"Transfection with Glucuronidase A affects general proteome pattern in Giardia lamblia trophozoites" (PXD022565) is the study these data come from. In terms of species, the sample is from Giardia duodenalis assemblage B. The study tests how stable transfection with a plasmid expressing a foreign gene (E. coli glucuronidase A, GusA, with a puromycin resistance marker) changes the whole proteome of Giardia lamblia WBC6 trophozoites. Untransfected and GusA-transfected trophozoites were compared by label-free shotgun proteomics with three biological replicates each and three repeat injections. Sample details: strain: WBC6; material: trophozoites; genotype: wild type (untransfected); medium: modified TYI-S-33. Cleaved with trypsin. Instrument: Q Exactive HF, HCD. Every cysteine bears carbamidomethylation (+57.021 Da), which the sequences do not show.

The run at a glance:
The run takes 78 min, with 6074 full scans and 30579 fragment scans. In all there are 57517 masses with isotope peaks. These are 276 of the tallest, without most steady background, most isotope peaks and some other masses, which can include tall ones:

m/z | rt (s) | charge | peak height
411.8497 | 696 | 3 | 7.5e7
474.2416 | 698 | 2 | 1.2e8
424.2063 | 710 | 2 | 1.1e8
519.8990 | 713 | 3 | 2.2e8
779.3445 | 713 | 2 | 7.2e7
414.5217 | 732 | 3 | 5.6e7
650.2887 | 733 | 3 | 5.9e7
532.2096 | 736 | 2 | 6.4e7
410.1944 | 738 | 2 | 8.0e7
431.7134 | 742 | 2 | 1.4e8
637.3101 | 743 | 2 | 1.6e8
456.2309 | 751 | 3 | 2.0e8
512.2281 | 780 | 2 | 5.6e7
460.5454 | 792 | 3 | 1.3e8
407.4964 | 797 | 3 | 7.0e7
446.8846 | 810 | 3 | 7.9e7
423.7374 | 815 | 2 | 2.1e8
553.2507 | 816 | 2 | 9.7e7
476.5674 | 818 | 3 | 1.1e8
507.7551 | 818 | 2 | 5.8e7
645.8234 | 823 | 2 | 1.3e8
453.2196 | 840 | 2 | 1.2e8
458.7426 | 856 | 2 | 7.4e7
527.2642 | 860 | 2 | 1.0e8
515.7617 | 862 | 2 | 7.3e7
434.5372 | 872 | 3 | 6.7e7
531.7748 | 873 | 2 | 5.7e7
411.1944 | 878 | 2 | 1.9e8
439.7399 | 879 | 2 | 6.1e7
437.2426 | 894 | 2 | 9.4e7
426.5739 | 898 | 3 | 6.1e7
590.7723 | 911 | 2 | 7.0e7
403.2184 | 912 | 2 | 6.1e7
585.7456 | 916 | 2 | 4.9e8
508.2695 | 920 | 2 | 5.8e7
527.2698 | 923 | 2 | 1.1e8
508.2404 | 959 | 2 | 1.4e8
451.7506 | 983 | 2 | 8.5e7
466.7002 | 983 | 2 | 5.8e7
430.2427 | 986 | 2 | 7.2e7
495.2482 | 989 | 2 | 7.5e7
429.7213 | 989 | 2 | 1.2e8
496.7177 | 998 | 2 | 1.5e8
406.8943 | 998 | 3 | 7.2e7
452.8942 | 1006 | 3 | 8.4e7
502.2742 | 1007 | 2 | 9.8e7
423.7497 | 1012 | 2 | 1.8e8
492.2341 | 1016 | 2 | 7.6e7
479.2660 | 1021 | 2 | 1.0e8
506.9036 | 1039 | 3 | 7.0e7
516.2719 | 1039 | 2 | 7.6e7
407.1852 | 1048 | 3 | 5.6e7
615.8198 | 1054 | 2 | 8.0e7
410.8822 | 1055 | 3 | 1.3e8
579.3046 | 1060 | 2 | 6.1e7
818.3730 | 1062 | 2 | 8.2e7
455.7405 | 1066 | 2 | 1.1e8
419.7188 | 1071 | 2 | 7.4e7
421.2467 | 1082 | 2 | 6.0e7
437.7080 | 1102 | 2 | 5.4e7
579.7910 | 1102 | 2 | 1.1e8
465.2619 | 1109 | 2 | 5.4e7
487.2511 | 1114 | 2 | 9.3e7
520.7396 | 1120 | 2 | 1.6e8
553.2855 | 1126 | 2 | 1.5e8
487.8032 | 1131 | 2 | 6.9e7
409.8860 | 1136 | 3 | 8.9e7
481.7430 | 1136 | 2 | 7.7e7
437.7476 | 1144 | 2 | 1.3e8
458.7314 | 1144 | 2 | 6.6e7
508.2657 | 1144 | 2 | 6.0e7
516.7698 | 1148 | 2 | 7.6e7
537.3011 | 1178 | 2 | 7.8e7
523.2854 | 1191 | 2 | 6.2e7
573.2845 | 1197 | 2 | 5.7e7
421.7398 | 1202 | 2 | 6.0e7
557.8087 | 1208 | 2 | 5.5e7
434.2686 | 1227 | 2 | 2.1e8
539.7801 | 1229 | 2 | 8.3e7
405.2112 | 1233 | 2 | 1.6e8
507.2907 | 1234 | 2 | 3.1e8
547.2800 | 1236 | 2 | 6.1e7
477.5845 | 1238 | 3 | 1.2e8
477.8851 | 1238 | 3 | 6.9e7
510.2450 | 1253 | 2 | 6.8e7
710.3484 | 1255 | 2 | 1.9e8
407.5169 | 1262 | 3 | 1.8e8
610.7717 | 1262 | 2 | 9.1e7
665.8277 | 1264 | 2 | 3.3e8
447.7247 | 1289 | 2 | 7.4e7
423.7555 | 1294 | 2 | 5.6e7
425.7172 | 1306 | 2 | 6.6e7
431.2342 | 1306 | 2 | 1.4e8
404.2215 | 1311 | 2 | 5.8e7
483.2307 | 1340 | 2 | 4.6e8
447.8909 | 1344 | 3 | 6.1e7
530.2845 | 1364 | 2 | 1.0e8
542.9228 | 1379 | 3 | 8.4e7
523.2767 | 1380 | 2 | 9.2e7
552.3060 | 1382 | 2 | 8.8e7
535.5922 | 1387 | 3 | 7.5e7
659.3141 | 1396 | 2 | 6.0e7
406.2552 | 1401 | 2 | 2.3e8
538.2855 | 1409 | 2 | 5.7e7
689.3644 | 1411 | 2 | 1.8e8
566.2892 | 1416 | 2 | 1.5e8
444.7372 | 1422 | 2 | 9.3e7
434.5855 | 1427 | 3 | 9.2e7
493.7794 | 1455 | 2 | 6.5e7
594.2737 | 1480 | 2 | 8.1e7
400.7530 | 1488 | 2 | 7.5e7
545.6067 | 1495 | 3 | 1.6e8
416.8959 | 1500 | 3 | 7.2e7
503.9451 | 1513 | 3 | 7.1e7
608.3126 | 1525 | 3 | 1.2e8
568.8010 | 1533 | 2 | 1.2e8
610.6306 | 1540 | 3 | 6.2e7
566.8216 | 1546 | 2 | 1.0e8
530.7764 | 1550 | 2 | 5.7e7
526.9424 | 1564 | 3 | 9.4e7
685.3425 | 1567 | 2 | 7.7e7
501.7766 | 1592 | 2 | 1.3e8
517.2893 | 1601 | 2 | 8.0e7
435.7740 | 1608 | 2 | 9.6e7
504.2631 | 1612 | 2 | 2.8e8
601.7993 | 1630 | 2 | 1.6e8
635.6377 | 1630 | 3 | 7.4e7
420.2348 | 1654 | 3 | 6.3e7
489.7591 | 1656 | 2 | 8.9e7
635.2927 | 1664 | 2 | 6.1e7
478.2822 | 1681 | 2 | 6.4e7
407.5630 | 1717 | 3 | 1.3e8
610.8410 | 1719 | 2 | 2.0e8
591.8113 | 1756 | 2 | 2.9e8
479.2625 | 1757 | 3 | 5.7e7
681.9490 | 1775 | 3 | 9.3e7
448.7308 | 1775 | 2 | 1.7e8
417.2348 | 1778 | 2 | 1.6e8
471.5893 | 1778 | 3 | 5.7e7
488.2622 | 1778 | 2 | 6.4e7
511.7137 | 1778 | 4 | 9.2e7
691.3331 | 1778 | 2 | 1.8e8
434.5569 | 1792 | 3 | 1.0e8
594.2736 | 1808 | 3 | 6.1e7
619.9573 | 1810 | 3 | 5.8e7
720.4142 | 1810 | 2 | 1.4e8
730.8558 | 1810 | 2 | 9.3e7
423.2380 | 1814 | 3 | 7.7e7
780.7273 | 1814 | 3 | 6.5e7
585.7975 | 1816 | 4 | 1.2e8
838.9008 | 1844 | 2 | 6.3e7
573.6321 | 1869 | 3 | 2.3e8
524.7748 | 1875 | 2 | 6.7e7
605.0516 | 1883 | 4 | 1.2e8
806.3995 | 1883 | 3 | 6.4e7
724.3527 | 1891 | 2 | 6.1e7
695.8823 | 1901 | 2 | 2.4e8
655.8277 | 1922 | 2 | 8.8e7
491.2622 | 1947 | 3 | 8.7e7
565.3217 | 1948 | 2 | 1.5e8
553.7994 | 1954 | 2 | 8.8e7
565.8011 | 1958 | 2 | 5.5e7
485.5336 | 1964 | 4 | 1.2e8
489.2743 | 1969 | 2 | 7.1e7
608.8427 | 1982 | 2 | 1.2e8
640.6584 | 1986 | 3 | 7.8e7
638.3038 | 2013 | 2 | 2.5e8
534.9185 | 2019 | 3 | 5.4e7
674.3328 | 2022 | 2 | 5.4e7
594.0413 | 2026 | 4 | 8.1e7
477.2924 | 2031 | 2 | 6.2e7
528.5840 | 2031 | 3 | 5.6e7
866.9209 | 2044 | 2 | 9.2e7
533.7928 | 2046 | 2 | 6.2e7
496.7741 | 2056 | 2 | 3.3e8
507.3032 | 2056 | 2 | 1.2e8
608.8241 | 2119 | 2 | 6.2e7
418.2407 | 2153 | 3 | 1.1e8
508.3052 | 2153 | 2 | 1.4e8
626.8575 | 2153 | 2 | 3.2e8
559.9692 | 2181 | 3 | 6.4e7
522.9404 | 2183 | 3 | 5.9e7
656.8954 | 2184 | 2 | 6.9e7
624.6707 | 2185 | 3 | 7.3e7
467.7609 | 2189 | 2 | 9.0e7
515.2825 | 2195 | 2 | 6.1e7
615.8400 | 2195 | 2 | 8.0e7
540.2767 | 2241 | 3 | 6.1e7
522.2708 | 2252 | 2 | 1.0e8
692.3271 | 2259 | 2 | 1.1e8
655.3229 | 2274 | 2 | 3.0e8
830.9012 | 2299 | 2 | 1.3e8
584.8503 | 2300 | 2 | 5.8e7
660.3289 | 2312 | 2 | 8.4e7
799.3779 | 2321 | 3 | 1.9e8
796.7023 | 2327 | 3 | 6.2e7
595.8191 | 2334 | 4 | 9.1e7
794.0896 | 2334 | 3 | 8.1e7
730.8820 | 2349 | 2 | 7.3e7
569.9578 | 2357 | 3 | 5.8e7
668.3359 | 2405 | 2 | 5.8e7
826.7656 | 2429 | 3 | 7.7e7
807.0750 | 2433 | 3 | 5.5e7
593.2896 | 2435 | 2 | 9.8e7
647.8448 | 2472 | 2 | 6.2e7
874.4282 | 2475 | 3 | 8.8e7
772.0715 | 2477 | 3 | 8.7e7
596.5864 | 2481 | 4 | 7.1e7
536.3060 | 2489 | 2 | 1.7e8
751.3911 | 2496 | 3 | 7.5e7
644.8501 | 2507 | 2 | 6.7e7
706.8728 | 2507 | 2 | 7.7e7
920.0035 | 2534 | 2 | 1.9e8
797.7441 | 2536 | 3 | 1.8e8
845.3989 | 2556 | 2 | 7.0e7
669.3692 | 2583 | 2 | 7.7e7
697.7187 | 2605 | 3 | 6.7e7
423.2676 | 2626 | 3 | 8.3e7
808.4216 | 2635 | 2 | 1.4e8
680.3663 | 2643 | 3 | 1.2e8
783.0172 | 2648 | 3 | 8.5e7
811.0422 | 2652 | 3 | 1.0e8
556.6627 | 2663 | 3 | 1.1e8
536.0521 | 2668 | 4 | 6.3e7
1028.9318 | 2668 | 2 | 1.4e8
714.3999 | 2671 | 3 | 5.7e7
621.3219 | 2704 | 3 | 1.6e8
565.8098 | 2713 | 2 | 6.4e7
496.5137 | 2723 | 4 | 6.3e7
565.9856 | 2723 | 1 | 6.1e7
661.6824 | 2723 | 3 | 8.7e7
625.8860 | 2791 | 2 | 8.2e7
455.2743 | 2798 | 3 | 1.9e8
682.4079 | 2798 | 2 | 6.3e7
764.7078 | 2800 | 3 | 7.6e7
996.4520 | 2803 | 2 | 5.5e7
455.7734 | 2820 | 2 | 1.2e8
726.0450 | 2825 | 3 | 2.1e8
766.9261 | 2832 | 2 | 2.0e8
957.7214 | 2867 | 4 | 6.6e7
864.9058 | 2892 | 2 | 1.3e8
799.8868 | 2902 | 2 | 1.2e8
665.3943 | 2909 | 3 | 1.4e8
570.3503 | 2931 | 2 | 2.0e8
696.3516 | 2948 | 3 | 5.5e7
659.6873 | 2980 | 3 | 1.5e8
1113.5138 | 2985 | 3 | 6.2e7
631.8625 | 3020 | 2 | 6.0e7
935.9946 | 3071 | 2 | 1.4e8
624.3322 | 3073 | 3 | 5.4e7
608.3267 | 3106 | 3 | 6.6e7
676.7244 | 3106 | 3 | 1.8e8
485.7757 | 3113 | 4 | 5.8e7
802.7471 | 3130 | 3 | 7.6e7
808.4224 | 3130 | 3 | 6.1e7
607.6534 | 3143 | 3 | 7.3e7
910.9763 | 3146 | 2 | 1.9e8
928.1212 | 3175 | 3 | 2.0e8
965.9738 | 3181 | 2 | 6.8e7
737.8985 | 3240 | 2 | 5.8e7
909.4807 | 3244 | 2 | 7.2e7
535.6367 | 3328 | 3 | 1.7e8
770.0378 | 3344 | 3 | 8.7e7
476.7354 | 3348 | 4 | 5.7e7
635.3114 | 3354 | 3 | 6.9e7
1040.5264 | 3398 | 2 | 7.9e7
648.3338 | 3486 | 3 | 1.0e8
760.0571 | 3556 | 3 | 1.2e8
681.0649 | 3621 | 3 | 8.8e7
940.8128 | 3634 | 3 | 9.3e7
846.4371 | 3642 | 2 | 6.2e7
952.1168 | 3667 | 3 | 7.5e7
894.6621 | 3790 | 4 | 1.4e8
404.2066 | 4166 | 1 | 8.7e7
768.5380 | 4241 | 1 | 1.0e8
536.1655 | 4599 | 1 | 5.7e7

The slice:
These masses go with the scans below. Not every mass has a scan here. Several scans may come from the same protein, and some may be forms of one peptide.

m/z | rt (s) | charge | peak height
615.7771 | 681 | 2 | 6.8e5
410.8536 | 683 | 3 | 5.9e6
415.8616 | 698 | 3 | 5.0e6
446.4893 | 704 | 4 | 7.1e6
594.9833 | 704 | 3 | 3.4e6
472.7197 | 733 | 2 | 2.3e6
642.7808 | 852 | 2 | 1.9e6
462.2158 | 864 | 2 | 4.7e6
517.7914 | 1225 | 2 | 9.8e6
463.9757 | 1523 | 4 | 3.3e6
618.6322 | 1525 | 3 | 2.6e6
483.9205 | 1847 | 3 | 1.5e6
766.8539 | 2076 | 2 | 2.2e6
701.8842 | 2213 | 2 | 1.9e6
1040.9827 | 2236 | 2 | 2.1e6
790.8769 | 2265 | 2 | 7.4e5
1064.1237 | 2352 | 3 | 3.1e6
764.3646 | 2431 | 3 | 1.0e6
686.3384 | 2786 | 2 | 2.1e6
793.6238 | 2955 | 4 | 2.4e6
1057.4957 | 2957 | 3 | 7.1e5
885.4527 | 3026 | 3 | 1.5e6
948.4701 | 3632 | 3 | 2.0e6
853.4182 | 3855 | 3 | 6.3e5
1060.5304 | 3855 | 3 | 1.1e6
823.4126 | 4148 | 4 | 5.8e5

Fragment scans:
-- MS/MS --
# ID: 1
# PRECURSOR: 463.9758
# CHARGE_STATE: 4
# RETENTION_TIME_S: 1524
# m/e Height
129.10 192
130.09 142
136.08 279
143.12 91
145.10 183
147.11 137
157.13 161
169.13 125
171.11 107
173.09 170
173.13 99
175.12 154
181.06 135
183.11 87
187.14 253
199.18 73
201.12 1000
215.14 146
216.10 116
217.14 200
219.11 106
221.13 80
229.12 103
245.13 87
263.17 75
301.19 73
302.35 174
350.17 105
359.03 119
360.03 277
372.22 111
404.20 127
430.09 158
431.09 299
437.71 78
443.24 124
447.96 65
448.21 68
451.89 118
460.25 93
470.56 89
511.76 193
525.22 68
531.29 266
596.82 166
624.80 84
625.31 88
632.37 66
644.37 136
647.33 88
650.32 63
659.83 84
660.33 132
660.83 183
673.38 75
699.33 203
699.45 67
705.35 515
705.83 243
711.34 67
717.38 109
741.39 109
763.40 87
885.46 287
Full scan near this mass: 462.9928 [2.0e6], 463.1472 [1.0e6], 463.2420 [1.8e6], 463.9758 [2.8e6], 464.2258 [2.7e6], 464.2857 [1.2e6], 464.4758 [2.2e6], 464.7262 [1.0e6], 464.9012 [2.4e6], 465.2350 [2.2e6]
Annotated peaks: y1 +K (147.11), y3 +PC (404.20), y5 +RL (673.38), y7 +PD (885.46), y7++ (443.24), y8++ +H (511.76), y10++ +GL (596.82), y12++ +GC (705.35), y12+++ (470.56), b2 +SQ (216.10), y1-H2O (129.10), y1-NH3 (130.09)
Putative IDs:
#1 SQDLGCGLHPDRLPCK - 99%
Source protein: Uncharacterized protein (QR46_0490, A0A132NZL4)

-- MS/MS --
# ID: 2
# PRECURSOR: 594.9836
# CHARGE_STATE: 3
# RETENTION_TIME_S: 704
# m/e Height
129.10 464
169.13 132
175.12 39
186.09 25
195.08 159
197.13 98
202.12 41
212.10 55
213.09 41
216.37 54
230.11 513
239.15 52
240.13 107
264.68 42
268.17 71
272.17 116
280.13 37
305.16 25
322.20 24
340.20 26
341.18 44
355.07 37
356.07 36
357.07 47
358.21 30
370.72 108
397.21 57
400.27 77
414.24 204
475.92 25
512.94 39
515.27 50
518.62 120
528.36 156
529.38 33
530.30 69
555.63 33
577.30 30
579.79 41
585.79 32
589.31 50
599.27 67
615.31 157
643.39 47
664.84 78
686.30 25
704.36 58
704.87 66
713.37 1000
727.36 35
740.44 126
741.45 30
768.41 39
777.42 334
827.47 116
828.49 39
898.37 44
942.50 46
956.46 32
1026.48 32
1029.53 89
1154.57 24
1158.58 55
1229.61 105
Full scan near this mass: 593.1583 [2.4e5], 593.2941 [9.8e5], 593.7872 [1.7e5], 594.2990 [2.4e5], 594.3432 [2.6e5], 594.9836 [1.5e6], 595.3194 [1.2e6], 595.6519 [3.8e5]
Annotated peaks: y1 +R (175.12), y2 +P (272.17), y3 +K (400.27), y4 +K (528.36), y4++ (264.68), y5 +D (643.39), y5++ (322.20), y6 +P (740.44), y6++ (370.72), y7 +S (827.47), y7++ (414.24), y8 +D (942.50), y9 +S (1029.53), y9++ (515.27), y10 +E (1158.58), y10++ (579.79), y11 +A (1229.61), y11++ (615.31), y12++ +V (664.84), y13++ +P (713.37), y13+++ (475.92), y14++ +K (777.42), y14+++ (518.62), b2 +TQ (230.11), b3 +K (358.21), b9 (956.46), y13-H2O++ (704.36), y14-H2O++ (768.41), b2-H2O (212.10), b2-NH3 (213.09), b3-H2O (340.20), b3-NH3 (341.18), b10-NH3 (1026.48), a2 (202.12), p-NH3+++ (589.31), int(PV-CO) (169.13), int(PV) (197.13), int(PVA) (268.17), int(PVAE) (397.21), int(PVAESD) (599.27), y13-H2O++ 13C (704.87)
Putative IDs:
#1 TQKPVAESDSPDKKPR - 99%

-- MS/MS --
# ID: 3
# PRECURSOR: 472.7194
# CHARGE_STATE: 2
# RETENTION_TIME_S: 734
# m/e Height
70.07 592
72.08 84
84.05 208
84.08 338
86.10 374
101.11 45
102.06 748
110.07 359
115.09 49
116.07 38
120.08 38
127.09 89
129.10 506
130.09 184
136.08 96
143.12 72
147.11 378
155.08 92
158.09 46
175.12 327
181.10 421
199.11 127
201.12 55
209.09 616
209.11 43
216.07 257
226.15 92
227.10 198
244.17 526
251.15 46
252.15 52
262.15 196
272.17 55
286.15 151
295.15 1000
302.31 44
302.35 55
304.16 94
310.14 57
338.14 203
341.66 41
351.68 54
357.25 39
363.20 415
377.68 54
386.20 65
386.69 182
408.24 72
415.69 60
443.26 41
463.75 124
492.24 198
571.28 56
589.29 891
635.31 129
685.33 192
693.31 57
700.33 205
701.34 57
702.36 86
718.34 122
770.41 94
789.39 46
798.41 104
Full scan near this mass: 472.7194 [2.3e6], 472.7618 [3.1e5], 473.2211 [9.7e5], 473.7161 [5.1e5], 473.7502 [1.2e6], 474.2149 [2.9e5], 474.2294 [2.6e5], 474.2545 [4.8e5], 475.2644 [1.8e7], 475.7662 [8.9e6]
Annotated peaks: y1 +R (175.12), y2 +S (262.15), y3 +T (363.20), y4 +E (492.24), y5 +P (589.29), y5++ (295.15), y6 +E (718.34), b2 +EP (227.10), y1-NH3 (158.09), y5-H2O++ (286.15), y6-H2O (700.33), b2-H2O (209.09), b3-H2O (338.14), a1 (102.06), a2 (199.11), immonium P (70.07), immonium E-H2O (84.05)
Putative IDs:
#1 EPEPETSR - 99%
Source protein: Uncharacterized protein (QR46_0490, A0A132NZL4)

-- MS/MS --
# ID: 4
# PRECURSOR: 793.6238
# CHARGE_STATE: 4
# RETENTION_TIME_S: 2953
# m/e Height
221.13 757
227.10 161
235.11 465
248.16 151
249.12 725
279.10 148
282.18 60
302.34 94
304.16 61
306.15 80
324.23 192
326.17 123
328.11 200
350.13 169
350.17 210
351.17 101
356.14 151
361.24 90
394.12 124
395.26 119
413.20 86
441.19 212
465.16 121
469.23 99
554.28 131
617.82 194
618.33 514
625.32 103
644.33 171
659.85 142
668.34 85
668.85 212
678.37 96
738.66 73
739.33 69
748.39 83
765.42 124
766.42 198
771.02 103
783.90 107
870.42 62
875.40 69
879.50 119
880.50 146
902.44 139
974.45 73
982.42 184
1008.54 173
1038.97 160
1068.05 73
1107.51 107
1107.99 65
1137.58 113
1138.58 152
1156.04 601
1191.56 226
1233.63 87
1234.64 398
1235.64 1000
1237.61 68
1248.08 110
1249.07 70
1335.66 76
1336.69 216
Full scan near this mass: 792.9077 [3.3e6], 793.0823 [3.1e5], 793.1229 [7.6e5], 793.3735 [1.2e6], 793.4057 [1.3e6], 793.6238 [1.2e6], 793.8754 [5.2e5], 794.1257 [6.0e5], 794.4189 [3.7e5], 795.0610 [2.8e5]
Annotated peaks: y16++ (982.42), y17++ +I (1038.97), y18++ +H (1107.51), y18+++ (738.66), y19++ +P (1156.04), y19+++ (771.02), y20++ +A (1191.56), y21++ +I (1248.08), y23+++ +PI (902.44), b2 +AY (235.11), b3 +D (350.13), b4 +D (465.16), int(IAP) (282.18), int(PII) (324.23), int(DPI) (326.17), int(DDP) (328.11), int(YDD) (394.12), int(PIIA) (395.26), int(DDPI) (441.19)
Putative IDs:
#1 AYDDPIIAPHINFDVVEEYRAECGGYR at M+2 - 90%

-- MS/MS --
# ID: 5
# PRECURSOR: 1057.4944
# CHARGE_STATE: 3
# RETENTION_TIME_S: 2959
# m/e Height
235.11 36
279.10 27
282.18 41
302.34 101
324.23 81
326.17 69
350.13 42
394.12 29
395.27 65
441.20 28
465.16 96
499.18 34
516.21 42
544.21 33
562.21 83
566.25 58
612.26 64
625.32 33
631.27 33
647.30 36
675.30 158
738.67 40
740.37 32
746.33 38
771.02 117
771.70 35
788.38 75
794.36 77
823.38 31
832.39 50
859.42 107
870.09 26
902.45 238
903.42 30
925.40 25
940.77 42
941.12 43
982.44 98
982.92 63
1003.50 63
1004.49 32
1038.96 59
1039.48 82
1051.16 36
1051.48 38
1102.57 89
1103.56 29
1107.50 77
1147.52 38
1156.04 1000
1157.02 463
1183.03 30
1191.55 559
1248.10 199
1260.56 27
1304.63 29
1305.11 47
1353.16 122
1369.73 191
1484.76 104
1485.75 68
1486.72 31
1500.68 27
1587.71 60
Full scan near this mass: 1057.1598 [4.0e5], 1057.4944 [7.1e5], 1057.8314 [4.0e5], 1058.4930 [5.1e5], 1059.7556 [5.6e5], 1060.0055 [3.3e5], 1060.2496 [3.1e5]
Annotated peaks: y5 (612.26), y9++ (566.25), y10 +E (1260.56), y13 +VVE (1587.71), y13++ (794.36), y15++ +FD (925.40), y16++ +N (982.44), y17++ +I (1038.96), y18++ +H (1107.50), y19++ +P (1156.04), y20++ +A (1191.55), y21++ +I (1248.10), y22++ +I (1304.63), y23++ +P (1353.16), b2 +AY (235.11), b3 +D (350.13), b4 +D (465.16), b5 +P (562.21), b6 +I (675.30), b7 +I (788.38), b8 +A (859.42), y19-NH3++ (1147.52), y20-NH3++ (1183.03), b5-H2O (544.21), a6 (647.30), p-H2O+++ (1051.16), p-NH3+++ (1051.48), int(YD) (279.10), int(IAP) (282.18), int(PII) (324.23), int(DPI) (326.17), int(PIIA) (395.27), int(DDPI) (441.20)
Putative IDs:
#1 AYDDPIIAPHINFDVVEEYRAECGGYR at M+1 - 99%

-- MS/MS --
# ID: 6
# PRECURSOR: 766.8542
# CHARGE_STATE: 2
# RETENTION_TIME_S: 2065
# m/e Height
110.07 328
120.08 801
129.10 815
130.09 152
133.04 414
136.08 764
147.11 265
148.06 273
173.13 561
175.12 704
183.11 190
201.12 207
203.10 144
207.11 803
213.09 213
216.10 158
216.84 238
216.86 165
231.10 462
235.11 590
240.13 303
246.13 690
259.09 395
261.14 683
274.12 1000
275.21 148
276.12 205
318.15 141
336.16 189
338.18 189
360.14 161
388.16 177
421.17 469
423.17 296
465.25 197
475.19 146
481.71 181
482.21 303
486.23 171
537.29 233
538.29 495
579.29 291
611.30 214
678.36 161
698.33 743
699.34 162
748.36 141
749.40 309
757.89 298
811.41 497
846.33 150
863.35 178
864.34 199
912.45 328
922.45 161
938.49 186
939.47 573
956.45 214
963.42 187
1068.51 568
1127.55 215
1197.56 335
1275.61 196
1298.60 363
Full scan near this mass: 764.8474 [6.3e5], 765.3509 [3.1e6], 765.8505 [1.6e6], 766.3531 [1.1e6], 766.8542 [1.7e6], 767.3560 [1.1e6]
Annotated peaks: y1 +K (147.11), y4 +GFN (465.25), y5 +N (579.29), y6 +V (678.36), y7 +A (749.40), y8 +Y (912.45), y10 +SQ (1127.55), b2 +EE (259.09), y1-H2O (129.10), y1-NH3 (130.09), a2 (231.10), immonium F (120.08), immonium Y (136.08)
Putative IDs:
#1 EEFSQYAVNGFNK - 99%
Source protein: EF-hand domain-containing protein (QR46_1196, A0A132NXH0)

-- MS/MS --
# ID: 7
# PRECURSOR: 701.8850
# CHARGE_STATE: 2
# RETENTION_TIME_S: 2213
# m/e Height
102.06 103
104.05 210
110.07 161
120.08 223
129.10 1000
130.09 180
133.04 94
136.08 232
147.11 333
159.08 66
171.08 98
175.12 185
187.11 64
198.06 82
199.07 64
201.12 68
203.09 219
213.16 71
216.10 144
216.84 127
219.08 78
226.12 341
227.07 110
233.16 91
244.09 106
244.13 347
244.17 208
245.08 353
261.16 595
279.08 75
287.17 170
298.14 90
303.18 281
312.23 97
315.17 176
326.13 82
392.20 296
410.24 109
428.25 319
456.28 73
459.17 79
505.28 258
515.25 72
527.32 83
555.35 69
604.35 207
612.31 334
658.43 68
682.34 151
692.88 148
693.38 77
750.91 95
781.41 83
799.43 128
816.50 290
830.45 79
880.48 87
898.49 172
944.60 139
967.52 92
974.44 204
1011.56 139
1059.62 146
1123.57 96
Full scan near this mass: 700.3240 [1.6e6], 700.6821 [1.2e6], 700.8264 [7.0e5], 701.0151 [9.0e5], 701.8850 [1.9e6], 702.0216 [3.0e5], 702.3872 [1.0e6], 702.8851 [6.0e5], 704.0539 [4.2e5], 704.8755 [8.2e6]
Annotated peaks: y1 +K (147.11), y2 +N (261.16), y3 +M (392.20), y4 +L (505.28), y5 +V (604.35), y7 +IV (816.50), y8 +K (944.60), y9 +D (1059.62), b2 +ED (245.08), b4 +VD (459.17), b7 +KIV (799.43), b8 +V (898.49), b9 +L (1011.56), y1-H2O (129.10), y1-NH3 (130.09), y2-NH3 (244.13), b2-H2O (227.07), b3-H2O (326.13), b6-H2O (682.34), b7-H2O (781.41), b8-H2O (880.48), a1 (102.06), p-H2O++ (692.88), p-NH3++ (693.38), int(IV) (213.16), int(IVV) (312.23), int(VDKI) (456.28), immonium M (104.05)
Putative IDs:
#1 EDVDKIVVLMNK - 99%

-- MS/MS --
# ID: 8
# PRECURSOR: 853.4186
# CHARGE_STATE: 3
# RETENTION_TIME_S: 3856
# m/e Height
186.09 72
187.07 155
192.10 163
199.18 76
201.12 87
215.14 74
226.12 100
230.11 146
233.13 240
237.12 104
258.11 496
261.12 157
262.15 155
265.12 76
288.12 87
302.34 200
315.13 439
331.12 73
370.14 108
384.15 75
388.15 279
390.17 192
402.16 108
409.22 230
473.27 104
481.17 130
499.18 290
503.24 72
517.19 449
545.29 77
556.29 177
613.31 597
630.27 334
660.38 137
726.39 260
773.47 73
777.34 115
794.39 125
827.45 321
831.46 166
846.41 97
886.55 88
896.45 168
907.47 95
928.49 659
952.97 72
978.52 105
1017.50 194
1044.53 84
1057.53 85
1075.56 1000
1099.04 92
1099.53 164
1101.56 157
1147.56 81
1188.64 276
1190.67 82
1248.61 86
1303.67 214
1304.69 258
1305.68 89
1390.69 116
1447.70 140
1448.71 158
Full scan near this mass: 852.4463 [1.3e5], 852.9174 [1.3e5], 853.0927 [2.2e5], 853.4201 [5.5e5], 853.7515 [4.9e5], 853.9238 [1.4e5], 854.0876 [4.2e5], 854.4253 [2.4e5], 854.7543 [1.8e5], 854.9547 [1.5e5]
Annotated peaks: y6 (794.39), y7 +L (907.47), y8 +H (1044.53), y9 +G (1101.56), y10 +F (1248.61), y12 +EA (1448.71), y15++ +TLE (896.45), y16++ +I (952.97), y17++ +E (1017.50), y18++ +Y (1099.04), y19++ +P (1147.56), b2 +YT (265.12), b19++ (1099.53), a2 (237.12)
Putative IDs:
#1 YTPYEITLEEAFGHLNATFWR - 90%

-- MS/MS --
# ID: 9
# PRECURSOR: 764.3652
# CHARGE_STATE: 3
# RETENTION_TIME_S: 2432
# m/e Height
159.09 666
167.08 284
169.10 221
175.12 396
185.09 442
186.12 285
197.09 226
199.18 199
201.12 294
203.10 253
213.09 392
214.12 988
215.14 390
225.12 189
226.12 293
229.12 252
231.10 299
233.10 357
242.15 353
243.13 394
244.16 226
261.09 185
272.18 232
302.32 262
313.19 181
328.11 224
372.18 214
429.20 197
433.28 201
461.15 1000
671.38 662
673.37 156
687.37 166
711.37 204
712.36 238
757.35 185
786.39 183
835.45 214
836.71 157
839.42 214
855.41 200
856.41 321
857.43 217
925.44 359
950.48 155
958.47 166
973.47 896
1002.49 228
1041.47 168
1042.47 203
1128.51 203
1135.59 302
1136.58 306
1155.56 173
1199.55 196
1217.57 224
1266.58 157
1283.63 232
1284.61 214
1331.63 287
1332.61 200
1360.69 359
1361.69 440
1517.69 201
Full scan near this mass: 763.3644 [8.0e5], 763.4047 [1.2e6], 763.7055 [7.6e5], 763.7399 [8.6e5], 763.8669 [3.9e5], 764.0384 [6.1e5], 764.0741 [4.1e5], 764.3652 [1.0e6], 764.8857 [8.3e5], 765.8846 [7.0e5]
Annotated peaks: y4 (433.28), y6 +YD (711.37), y7 +Q (839.42), y8 +Y (1002.49), y10 +SQ (1217.57), y11 +N (1331.63), y12 +W (1517.69), b2 +VN (214.12), b3 +V (313.19), y10-H2O (1199.55), b2-NH3 (197.09), a2 (186.12), immonium W (159.09)
Putative IDs:
#1 VNVQ[Deamidated]SMLWNSQYQYDTGKK at M+1 - 45%
#2 VNVQSMLWN[Deamidated]SQYQYDTGKK at M+1 - 35%
#3 VNVQSMLWNSQYQYDTGKK at M+2 - 10%
Source protein: Uncharacterized protein (QR46_0744, A0A132NYR6)

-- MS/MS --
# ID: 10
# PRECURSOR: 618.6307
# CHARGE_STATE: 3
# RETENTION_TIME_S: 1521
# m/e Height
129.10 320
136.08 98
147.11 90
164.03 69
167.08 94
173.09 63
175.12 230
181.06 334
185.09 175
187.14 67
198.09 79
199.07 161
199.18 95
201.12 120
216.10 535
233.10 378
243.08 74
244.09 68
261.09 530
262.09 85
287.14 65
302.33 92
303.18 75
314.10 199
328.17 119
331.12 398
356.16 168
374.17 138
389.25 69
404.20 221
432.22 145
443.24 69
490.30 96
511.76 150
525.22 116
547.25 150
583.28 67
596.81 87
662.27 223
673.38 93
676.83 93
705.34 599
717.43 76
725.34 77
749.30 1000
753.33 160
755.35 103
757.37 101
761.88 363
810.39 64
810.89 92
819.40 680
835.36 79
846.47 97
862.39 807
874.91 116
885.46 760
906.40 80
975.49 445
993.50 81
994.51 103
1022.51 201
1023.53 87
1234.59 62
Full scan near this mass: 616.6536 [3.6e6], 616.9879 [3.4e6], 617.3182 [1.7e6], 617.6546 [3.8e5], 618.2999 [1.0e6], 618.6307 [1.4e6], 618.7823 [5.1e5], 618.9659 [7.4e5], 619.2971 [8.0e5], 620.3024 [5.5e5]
Annotated peaks: y1 +K (147.11), y3 +PC (404.20), y5 +RL (673.38), y7 +PD (885.46), y7++ (443.24), y8 +H (1022.51), y8++ (511.76), y10++ +GL (596.81), y11++ +C (676.83), y12++ +G (705.34), y13++ +L (761.88), y14++ +D (819.40), b2 +SQ (216.10), b3 +D (331.12), y1-H2O (129.10), y14-H2O++ (810.39), y14-NH3++ (810.89), y15-NH3++ (874.91), b2-H2O (198.09), b2-NH3 (199.07), b3-NH3 (314.10), int(QD) (244.09)
Putative IDs:
#1 SQDLGCGLHPDRLPCK at M+1 - 99%
Source protein: Uncharacterized protein (QR46_0490, A0A132NZL4)

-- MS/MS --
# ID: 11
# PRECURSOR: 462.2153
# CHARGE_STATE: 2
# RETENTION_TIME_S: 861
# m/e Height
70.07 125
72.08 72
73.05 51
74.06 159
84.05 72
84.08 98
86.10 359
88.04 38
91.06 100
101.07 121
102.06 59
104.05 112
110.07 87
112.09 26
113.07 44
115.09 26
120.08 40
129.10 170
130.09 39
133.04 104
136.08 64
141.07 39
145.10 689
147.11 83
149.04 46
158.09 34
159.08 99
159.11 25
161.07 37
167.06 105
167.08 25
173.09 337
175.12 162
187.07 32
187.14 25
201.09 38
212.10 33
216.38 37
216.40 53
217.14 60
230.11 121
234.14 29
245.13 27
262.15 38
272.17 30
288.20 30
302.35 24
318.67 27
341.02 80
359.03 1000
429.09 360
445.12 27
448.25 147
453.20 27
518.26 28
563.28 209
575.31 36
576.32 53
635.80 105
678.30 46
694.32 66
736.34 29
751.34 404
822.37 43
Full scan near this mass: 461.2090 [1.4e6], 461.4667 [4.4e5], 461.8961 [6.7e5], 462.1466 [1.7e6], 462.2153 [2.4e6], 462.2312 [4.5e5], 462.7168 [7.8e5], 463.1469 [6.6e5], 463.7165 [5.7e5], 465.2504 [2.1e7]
Annotated peaks: y1 +R (175.12), y2 +S (262.15), y4 +SV (448.25), y5 +D (563.28), y6 +M (694.32), y7 +G (751.34), b2 +TA (173.09), b3 +G (230.11), y1-NH3 (158.09), y2-NH3 (245.13), b3-H2O (212.10), a1 (74.06), a2 (145.10), immonium V (72.08), immonium D (88.04), immonium M (104.05), immonium R-NH3 (112.09)
Putative IDs:
#1 TAGMDSVSR - 99%
Source protein: Uncharacterized protein (QR46_0490, A0A132NZL4)

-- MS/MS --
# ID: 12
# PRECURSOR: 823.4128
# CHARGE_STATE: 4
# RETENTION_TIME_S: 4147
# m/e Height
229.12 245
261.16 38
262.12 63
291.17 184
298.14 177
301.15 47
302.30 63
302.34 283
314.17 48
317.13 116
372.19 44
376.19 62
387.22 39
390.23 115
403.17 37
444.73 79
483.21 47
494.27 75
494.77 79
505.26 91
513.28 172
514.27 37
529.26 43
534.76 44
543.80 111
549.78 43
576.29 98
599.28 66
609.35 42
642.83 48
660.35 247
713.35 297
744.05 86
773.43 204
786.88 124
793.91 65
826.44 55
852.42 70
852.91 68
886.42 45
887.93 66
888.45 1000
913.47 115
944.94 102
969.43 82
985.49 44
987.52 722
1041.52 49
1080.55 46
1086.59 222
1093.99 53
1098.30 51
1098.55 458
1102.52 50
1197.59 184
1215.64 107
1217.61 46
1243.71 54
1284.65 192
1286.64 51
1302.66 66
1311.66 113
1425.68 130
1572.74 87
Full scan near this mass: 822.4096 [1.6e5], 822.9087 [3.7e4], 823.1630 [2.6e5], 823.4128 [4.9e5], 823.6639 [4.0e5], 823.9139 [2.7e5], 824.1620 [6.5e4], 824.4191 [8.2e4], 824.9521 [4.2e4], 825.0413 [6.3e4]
Annotated peaks: y3 +SGK (291.17), y4 +V (390.23), y5 +D (505.26), y6 +A (576.29), y7 +H (713.35), y8 +L (826.44), y9 +S (913.47), y10 +Q (1041.52), y11 +G (1098.55), y11++ (549.78), y13 +NV (1311.66), y14 +N (1425.68), y15++ +F (786.88), y16++ +M (852.42), y17++ +A (887.93), y18++ +N (944.94), y21++ +ESV (1102.52), b4 (513.28), b5 +F (660.35), b6 +I (773.43), b6++ (387.22), b7 +D (888.45), b7++ (444.73), b8 +V (987.52), b8++ (494.27), b9 +V (1086.59), b9++ (543.80), b10 +E (1215.64), b11 +S (1302.66), b14++ +VNA (793.91), y11-H2O (1080.55), y19-H2O++ (985.49), b11-H2O (1284.65), b11-H2O++ (642.83), int(ID) (229.12), int(IF) (261.16), int(FN) (262.12), int(SVN) (301.15), int(DVV) (314.17), int(NAM) (317.13), int(SVNA) (372.19), int(FID) (376.19), b8++ 13C (494.77)
Putative IDs:
#1 RNEIFIDVVESVNAMFNNVGQSLHADVSGK at M+1 - 99%

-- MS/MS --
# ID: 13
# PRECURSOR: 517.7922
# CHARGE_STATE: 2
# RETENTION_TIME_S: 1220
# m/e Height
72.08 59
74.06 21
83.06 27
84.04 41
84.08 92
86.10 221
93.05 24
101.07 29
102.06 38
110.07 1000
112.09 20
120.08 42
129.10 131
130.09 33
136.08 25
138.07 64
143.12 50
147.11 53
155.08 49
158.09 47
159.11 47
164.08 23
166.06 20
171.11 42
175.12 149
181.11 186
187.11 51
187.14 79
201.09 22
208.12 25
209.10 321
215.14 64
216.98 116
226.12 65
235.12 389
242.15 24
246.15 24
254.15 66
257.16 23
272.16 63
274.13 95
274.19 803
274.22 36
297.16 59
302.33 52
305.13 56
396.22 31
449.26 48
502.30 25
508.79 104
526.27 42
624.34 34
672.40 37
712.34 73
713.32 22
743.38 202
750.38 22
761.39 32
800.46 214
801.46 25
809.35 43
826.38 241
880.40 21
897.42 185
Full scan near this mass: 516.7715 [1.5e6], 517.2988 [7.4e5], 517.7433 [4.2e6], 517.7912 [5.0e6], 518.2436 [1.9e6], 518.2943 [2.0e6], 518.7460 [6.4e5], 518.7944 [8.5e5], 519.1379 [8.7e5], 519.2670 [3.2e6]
Annotated peaks: y1 +R (175.12), y2 +V (274.19), y4 +ID (502.30), y6 +AV (672.40), y8 +GA (800.46), y9++ +P (449.26), b2 +HP (235.12), b8 (761.39), y1-NH3 (158.09), y2-NH3 (257.16), b8-H2O (743.38), int(AV-CO) (143.12), int(PG) (155.08), int(AV) (171.11), int(PGA) (226.12), int(AAV) (242.15), int(PGAA) (297.16), int(PGAAV) (396.22), immonium V (72.08), immonium L/I (86.10), immonium H (110.07), immonium R-NH3 (112.09)
Putative IDs:
#1 HPGAAVIDVR - 99%
Probably mixed in: HANGEFFGR, charge 2, m/z 517.74; its peaks: b2 (209.10), y4 (526.27), y6 (712.34), y7 (826.38), y8 (897.42)

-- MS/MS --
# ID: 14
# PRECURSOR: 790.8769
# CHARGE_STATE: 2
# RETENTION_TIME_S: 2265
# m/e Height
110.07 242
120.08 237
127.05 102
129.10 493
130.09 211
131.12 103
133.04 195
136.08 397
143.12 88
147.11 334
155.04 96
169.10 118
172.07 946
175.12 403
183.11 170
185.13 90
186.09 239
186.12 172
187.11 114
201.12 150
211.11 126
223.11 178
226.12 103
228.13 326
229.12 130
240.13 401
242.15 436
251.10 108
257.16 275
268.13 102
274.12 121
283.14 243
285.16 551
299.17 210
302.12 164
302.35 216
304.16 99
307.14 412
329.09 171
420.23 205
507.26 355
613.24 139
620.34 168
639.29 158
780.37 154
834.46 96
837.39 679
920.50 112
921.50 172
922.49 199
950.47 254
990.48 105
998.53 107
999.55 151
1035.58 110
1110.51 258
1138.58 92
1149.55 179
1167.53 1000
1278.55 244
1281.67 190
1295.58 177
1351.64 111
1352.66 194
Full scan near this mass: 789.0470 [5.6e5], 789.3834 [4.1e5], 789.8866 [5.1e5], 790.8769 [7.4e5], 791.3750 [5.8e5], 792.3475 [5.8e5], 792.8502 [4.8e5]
Annotated peaks: y1 +K (147.11), y2 +C (307.14), y3 +L (420.23), y4 +S (507.26), y5 +L (620.34), y6 +C (780.37), y7 +G (837.39), y8 +L (950.47), y9 +C (1110.51), y10 +G (1167.53), y11 +Q (1295.58), b2 +GN (172.07), b3 +I (285.16), y1-H2O (129.10), y1-NH3 (130.09), y11-NH3 (1278.55), y11-H2O++ (639.29), b2-NH3 (155.04), b3-NH3 (268.13), b6-NH3 (613.24), a3 (257.16), int(LS-H2O) (183.11), int(QG) (186.09), int(LS) (201.12), int(NI) (228.13), int(IQ) (242.15), int(CL) (274.12), int(IQG) (299.17), immonium C(cam) (133.04)
Putative IDs:
#1 GNIQGCLGCLSLCK at M+1 - 99%

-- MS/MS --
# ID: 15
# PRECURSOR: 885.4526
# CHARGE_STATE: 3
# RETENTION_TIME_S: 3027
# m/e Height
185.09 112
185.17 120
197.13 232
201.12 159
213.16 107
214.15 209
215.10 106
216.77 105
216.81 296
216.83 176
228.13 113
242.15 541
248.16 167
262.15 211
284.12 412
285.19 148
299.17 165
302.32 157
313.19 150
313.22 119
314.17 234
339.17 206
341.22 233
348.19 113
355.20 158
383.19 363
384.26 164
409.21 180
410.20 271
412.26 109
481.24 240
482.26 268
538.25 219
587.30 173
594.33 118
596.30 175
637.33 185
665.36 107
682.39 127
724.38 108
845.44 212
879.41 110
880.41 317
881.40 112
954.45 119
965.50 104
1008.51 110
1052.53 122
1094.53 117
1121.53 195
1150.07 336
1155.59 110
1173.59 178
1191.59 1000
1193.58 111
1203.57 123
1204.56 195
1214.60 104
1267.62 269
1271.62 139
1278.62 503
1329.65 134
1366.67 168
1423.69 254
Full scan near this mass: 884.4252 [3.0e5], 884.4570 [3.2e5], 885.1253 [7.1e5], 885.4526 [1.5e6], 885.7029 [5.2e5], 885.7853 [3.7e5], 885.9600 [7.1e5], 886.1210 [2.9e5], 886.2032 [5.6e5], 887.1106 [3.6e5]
Annotated peaks: y9 (845.44), b3 +GGL (228.13), b4 +L (341.22), b12 (1173.59), b12++ (587.30), b8-H2O++ (355.20), b12-H2O (1155.59), a4 (313.22)
Putative IDs:
#1 GGLLNKSGAFNNSM[Oxidation]SLSLGVSTAPGTR at M+2 - 30%
#2 VDVLITDSTTSVGPPFAMVHPDLDK - 20%
Source protein: Uncharacterized protein (QR46_0490, A0A132NZL4), if the peptide is right

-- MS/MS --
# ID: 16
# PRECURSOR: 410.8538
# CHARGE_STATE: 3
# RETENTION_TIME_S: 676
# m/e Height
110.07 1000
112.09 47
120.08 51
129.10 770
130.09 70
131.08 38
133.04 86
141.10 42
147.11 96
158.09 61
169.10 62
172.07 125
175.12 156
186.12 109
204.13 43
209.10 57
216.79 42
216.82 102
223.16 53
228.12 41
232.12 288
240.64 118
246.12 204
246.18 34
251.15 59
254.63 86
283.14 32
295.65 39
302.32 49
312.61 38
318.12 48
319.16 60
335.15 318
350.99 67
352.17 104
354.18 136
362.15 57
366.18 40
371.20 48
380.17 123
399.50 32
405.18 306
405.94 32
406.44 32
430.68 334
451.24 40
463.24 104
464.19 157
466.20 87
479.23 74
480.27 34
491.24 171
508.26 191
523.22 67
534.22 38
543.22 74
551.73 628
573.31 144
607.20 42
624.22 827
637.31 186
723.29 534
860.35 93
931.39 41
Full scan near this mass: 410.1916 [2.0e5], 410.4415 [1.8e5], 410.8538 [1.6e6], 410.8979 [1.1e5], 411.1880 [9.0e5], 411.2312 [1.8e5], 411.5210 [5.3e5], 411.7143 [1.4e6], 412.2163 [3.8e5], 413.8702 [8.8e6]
Annotated peaks: y1 +R (175.12), y2 +C (335.15), y3 +E (464.19), y4 +C (624.22), y4++ (312.61), y5 +V (723.29), y5++ (362.15), y6 +H (860.35), y6++ (430.68), y7 +A (931.39), y7++ (466.20), y8++ +N (523.22), y9++ +G (551.73), b2 +KG (186.12), b4 +NA (371.20), b5 +H (508.26), b5++ (254.63), y1-NH3 (158.09), y2-NH3 (318.12), y4-NH3 (607.20), y9-NH3++ (543.22), b2-NH3 (169.10), b3-NH3 (283.14), b4-NH3 (354.18), b5-NH3 (491.24), b5-NH3++ (246.12), b6-NH3++ (295.65), a5 (480.27), p-NH3+++ (405.18), int(GN) (172.07), int(AH) (209.10), int(GNAH) (380.17), immonium H (110.07), immonium R-NH3 (112.09), immonium C(cam) (133.04)
Putative IDs:
#1 KGNAHVCECR - 99%

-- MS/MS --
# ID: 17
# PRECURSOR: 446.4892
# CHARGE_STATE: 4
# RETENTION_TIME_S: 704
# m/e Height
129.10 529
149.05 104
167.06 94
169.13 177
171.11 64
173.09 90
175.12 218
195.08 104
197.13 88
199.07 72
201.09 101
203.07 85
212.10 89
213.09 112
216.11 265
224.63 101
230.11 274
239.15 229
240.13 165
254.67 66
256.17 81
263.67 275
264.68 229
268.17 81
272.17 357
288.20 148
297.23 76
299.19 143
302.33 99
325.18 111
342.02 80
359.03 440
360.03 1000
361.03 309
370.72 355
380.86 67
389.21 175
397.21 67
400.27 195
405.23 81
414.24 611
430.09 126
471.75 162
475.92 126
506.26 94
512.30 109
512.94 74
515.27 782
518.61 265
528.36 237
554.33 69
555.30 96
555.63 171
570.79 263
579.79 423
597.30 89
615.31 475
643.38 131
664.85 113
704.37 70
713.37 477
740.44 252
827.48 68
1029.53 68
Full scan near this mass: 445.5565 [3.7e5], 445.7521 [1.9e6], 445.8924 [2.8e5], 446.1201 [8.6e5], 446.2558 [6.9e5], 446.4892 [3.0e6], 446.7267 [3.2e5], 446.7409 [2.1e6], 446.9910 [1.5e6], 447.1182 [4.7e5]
Same neutral mass as scan 2, in a different charge state and at about the same time. Shared peaks include that scan's y9, y9++, y10++, y11++, y12++, y13++, y13+++ and y14+++.
Annotated peaks: y1 +R (175.12), y2 +P (272.17), y3 +K (400.27), y4 +K (528.36), y4++ (264.68), y5 +D (643.38), y6 +P (740.44), y6++ (370.72), y7 +S (827.48), y7++ (414.24), y8++ +D (471.75), y9 +S (1029.53), y9++ (515.27), y10++ +E (579.79), y11++ +A (615.31), y12++ +V (664.85), y13++ +P (713.37), y13+++ (475.92), y14+++ +K (518.61), b2 +TQ (230.11), b5 +KPV (554.33), b11++ (570.79), y4-NH3++ (256.17), y7-H2O++ (405.23), y9-H2O++ (506.26), y13-H2O++ (704.37), b2-H2O (212.10), b2-NH3 (213.09), int(PV-CO) (169.13), int(VA) (171.11), int(AE-CO) (173.09), int(PV) (197.13), int(AE) (201.09), int(SD) (203.07), int(PVA) (268.17), int(PVAE) (397.21)
Putative IDs:
#1 TQKPVAESDSPDKKPR - 99%

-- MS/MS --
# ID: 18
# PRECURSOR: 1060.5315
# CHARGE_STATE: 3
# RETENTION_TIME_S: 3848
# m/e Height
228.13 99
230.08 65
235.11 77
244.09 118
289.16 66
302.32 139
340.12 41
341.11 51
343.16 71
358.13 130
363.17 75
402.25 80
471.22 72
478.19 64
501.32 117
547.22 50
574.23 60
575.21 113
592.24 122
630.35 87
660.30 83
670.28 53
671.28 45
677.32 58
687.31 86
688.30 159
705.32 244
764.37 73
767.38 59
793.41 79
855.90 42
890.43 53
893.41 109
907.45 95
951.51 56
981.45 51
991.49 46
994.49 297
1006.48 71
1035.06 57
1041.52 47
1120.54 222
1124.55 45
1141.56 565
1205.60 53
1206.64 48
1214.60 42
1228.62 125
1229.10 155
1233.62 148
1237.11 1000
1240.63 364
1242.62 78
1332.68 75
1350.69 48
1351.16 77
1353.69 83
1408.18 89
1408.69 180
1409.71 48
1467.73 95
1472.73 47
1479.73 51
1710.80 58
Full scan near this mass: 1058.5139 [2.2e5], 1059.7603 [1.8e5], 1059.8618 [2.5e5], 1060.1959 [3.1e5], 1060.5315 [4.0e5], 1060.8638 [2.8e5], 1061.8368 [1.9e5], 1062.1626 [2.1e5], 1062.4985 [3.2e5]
Annotated peaks: y2 +NR (289.16), y3 +L (402.25), y4 +V (501.32), y5 +E (630.35), y6 +Y (793.41), y7 +N (907.45), y8 +S (994.49), y9 +F (1141.56), y10 +V (1240.63), y11 +I (1353.69), y12 +N (1467.73), y17++ (1041.52), y20++ +PFF (1237.11), y22++ +NI (1350.69), y23++ +D (1408.18), b2 +SF (235.11), b3 +Q (363.17), b4 +D (478.19), b5 +N (592.24), b6 +I (705.32), b11++ (677.32), b14 +DEI (1710.80), b14++ (855.90), y7-NH3 (890.43), y9-NH3 (1124.55), y20-NH3++ (1228.62), b5-H2O (574.23), b5-NH3 (575.21), b6-H2O (687.31), b6-NH3 (688.30), int(NI) (228.13), int(DN) (230.08), int(QD) (244.09), int(DNI) (343.16), int(QDN) (358.13), int(QDNI) (471.22), int(PFFTRD) (764.37), y23++ 13C (1408.69)
Putative IDs:
#1 SFQDNIPFFTRDEINIVFSNYEVLNR at M+2 - 99%
Source protein: EF-hand domain-containing protein (QR46_1196, A0A132NXH0)

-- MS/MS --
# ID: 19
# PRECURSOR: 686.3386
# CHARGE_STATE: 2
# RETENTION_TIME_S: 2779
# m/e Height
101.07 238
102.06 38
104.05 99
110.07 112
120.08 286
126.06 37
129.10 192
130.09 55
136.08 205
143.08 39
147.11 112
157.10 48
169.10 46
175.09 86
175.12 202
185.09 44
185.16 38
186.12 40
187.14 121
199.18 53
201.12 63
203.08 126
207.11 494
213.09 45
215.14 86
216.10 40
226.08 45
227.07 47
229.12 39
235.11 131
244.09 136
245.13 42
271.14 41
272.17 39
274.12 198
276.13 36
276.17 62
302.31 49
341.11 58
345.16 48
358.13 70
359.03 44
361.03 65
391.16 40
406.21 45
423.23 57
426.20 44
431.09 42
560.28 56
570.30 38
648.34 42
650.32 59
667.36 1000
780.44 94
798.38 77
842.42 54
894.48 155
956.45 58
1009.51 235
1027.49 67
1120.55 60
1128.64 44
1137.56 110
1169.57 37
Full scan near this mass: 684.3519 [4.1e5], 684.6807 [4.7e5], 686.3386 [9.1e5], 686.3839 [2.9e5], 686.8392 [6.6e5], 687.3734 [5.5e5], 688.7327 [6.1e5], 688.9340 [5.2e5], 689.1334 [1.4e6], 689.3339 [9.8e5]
Annotated peaks: y1 +R (175.12), y2 +T (276.17), y3 +F (423.23), y4 +F (570.30), y5 +P (667.36), y6 +I (780.44), y7 +N (894.48), y8 +D (1009.51), y9 +Q (1137.56), b2 +SF (235.11), y3-NH3 (406.21), y5-NH3 (650.32), y9-NH3 (1120.55), y9-H2O++ (560.28), b3-H2O (345.16), a2 (207.11), int(QD-CO) (216.10), int(QD) (244.09), int(PF) (245.13), int(FQ) (276.13), int(QDN) (358.13), int(FQD) (391.16), immonium Q (101.07), immonium F (120.08)
Putative IDs:
#1 SFQDNIPFFTR - 99%
Source protein: EF-hand domain-containing protein (QR46_1196, A0A132NXH0)

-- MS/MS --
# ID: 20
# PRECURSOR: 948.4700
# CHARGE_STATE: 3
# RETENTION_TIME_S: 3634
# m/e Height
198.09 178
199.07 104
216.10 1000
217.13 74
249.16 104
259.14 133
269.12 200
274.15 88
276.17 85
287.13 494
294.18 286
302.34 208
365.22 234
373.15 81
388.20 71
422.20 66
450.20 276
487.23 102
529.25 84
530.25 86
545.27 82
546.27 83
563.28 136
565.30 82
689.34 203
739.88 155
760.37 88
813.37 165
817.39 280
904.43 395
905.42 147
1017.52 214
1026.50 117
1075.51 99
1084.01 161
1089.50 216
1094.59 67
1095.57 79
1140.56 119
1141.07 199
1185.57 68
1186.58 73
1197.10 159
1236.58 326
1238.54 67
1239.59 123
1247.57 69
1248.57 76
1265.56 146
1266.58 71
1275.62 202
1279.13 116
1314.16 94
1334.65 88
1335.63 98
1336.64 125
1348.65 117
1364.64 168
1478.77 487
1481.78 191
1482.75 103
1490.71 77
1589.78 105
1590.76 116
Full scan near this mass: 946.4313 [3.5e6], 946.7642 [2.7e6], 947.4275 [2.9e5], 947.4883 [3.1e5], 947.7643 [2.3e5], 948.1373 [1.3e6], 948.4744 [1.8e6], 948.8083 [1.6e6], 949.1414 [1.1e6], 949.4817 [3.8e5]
Annotated peaks: -
Putative IDs: no confident match

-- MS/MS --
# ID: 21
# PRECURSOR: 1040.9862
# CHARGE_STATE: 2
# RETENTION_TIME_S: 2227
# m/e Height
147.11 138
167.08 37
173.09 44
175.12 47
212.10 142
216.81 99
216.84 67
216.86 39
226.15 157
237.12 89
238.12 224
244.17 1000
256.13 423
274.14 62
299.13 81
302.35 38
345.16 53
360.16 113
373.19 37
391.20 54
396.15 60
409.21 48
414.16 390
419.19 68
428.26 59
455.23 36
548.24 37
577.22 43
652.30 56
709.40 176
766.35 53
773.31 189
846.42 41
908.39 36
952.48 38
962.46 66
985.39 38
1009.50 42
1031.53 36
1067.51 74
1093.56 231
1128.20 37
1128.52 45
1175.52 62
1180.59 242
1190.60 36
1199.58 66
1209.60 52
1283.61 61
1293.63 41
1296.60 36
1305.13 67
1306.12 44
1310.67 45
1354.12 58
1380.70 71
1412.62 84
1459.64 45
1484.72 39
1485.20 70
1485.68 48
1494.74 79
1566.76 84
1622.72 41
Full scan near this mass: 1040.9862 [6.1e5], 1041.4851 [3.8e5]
Annotated peaks: -
Putative IDs: no reliable match

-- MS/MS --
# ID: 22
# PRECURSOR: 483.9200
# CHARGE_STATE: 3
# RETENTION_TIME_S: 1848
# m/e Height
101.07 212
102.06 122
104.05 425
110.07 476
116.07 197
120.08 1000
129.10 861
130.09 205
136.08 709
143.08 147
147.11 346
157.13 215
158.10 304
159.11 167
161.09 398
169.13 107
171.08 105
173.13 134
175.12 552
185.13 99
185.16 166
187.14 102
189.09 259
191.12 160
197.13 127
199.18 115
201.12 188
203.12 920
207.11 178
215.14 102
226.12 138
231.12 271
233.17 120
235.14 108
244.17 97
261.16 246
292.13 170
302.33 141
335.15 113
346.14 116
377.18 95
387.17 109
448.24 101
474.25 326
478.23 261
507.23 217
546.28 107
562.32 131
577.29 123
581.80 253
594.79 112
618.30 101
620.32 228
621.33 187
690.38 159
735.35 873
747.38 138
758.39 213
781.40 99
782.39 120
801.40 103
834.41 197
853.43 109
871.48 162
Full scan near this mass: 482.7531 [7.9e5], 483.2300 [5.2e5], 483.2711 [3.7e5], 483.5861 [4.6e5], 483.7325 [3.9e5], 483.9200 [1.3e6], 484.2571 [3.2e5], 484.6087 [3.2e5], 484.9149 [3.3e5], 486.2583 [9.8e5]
Annotated peaks: y1 +K (147.11), y2 +N (261.16), y5 +NFV (621.33), y6 +H (758.39), y7 +L (871.48), y9++ +YQ (581.80), b2 +TS (189.09), y1-H2O (129.10), y1-NH3 (130.09), b2-H2O (171.08), a2 (161.09), int(SVYQ) (478.23), immonium Q (101.07), immonium H (110.07), immonium F (120.08), immonium Y (136.08)
Putative IDs:
#1 TSVYQLHNFVNK - 99%
Source protein: Uncharacterized protein (QR46_0744, A0A132NYR6)

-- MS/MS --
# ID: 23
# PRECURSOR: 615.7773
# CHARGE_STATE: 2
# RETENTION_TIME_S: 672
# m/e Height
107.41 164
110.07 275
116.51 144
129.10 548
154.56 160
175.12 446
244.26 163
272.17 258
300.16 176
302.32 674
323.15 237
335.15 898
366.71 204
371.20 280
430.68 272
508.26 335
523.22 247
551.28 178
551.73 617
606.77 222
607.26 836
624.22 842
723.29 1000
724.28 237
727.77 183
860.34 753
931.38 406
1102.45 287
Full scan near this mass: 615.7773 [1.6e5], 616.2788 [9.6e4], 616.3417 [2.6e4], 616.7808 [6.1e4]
Same neutral mass as scan 16, in a different charge state and at about the same time. The peaks in common include that scan's y2, y4, y5, y6, y6++, y7, y8++ and y9++.
Annotated peaks: y1 +R (175.12), y2 +C (335.15), y4 +CE (624.22), y5 +V (723.29), y6 +H (860.34), y6++ (430.68), y7 +A (931.38), y8++ +N (523.22), y9 +G (1102.45), y9++ (551.73), b3 +KGN (300.16), b4 +A (371.20), b5 +H (508.26), a3 (272.17), p-H2O++ (606.77), p-NH3++ (607.26), int(NAH) (323.15), immonium H (110.07)
Putative IDs:
#1 KGNAHVCECR - 99%

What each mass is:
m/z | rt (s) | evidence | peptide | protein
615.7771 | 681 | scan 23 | KGNAHVCECR | -
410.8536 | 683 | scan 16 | KGNAHVCECR | -
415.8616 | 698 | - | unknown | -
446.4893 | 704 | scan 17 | TQKPVAESDSPDKKPR | -
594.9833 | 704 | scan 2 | TQKPVAESDSPDKKPR | -
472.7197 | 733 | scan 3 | EPEPETSR | Uncharacterized protein (A0A132NZL4)
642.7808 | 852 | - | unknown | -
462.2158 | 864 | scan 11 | TAGMDSVSR | Uncharacterized protein (A0A132NZL4)
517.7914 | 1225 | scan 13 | HPGAAVIDVR | -
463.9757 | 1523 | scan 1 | SQDLGCGLHPDRLPCK | Uncharacterized protein (A0A132NZL4)
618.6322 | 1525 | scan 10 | SQDLGCGLHPDRLPCK at M+1 | Uncharacterized protein (A0A132NZL4)
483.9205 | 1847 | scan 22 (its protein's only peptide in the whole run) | TSVYQLHNFVNK | Uncharacterized protein (A0A132NYR6) (rests on one peptide)
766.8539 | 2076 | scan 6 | EEFSQYAVNGFNK | EF-hand domain-containing protein (A0A132NXH0)
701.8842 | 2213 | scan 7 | EDVDKIVVLMNK | -
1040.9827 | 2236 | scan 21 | unknown | -
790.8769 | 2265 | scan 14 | GNIQGCLGCLSLCK at M+1 | -
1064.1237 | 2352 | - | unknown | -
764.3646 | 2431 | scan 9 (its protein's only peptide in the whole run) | VNVQ[Deamidated]SMLWNSQYQYDTGKK at M+1 (uncertain) | Uncharacterized protein (A0A132NYR6) (rests on one peptide)
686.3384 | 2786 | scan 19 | SFQDNIPFFTR | EF-hand domain-containing protein (A0A132NXH0)
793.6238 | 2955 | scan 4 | AYDDPIIAPHINFDVVEEYRAECGGYR at M+2 | -
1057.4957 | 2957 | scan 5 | AYDDPIIAPHINFDVVEEYRAECGGYR at M+1 | -
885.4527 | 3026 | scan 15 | GGLLNKSGAFNNSM[Oxidation]SLSLGVSTAPGTR at M+2 (only a guess) | Uncharacterized protein (A0A132NZL4), if the peptide is right
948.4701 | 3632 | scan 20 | unknown | -
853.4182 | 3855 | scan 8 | YTPYEITLEEAFGHLNATFWR | -
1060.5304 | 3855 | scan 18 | SFQDNIPFFTRDEINIVFSNYEVLNR at M+2 | EF-hand domain-containing protein (A0A132NXH0)
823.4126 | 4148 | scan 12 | RNEIFIDVVESVNAMFNNVGQSLHADVSGK at M+1 | -

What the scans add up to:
- Scans 1, 3, 10 and 11: 3 peptides of Uncharacterized protein (QR46_0490, A0A132NZL4). These scans cover residues 204-211, 324-339 and 382-390 of its 451 residues. Scan 15 may belong here too.
- Scans 6, 18 and 19: 3 peptides of EF-hand domain-containing protein (QR46_1196, A0A132NXH0). These scans cover residues 51-76 and 112-124 of its 134 residues.
- Scans 9 and 22: 2 peptides of Uncharacterized protein (QR46_0744, A0A132NYR6). These scans cover residues 20-31 and 79-97 of its 316 residues.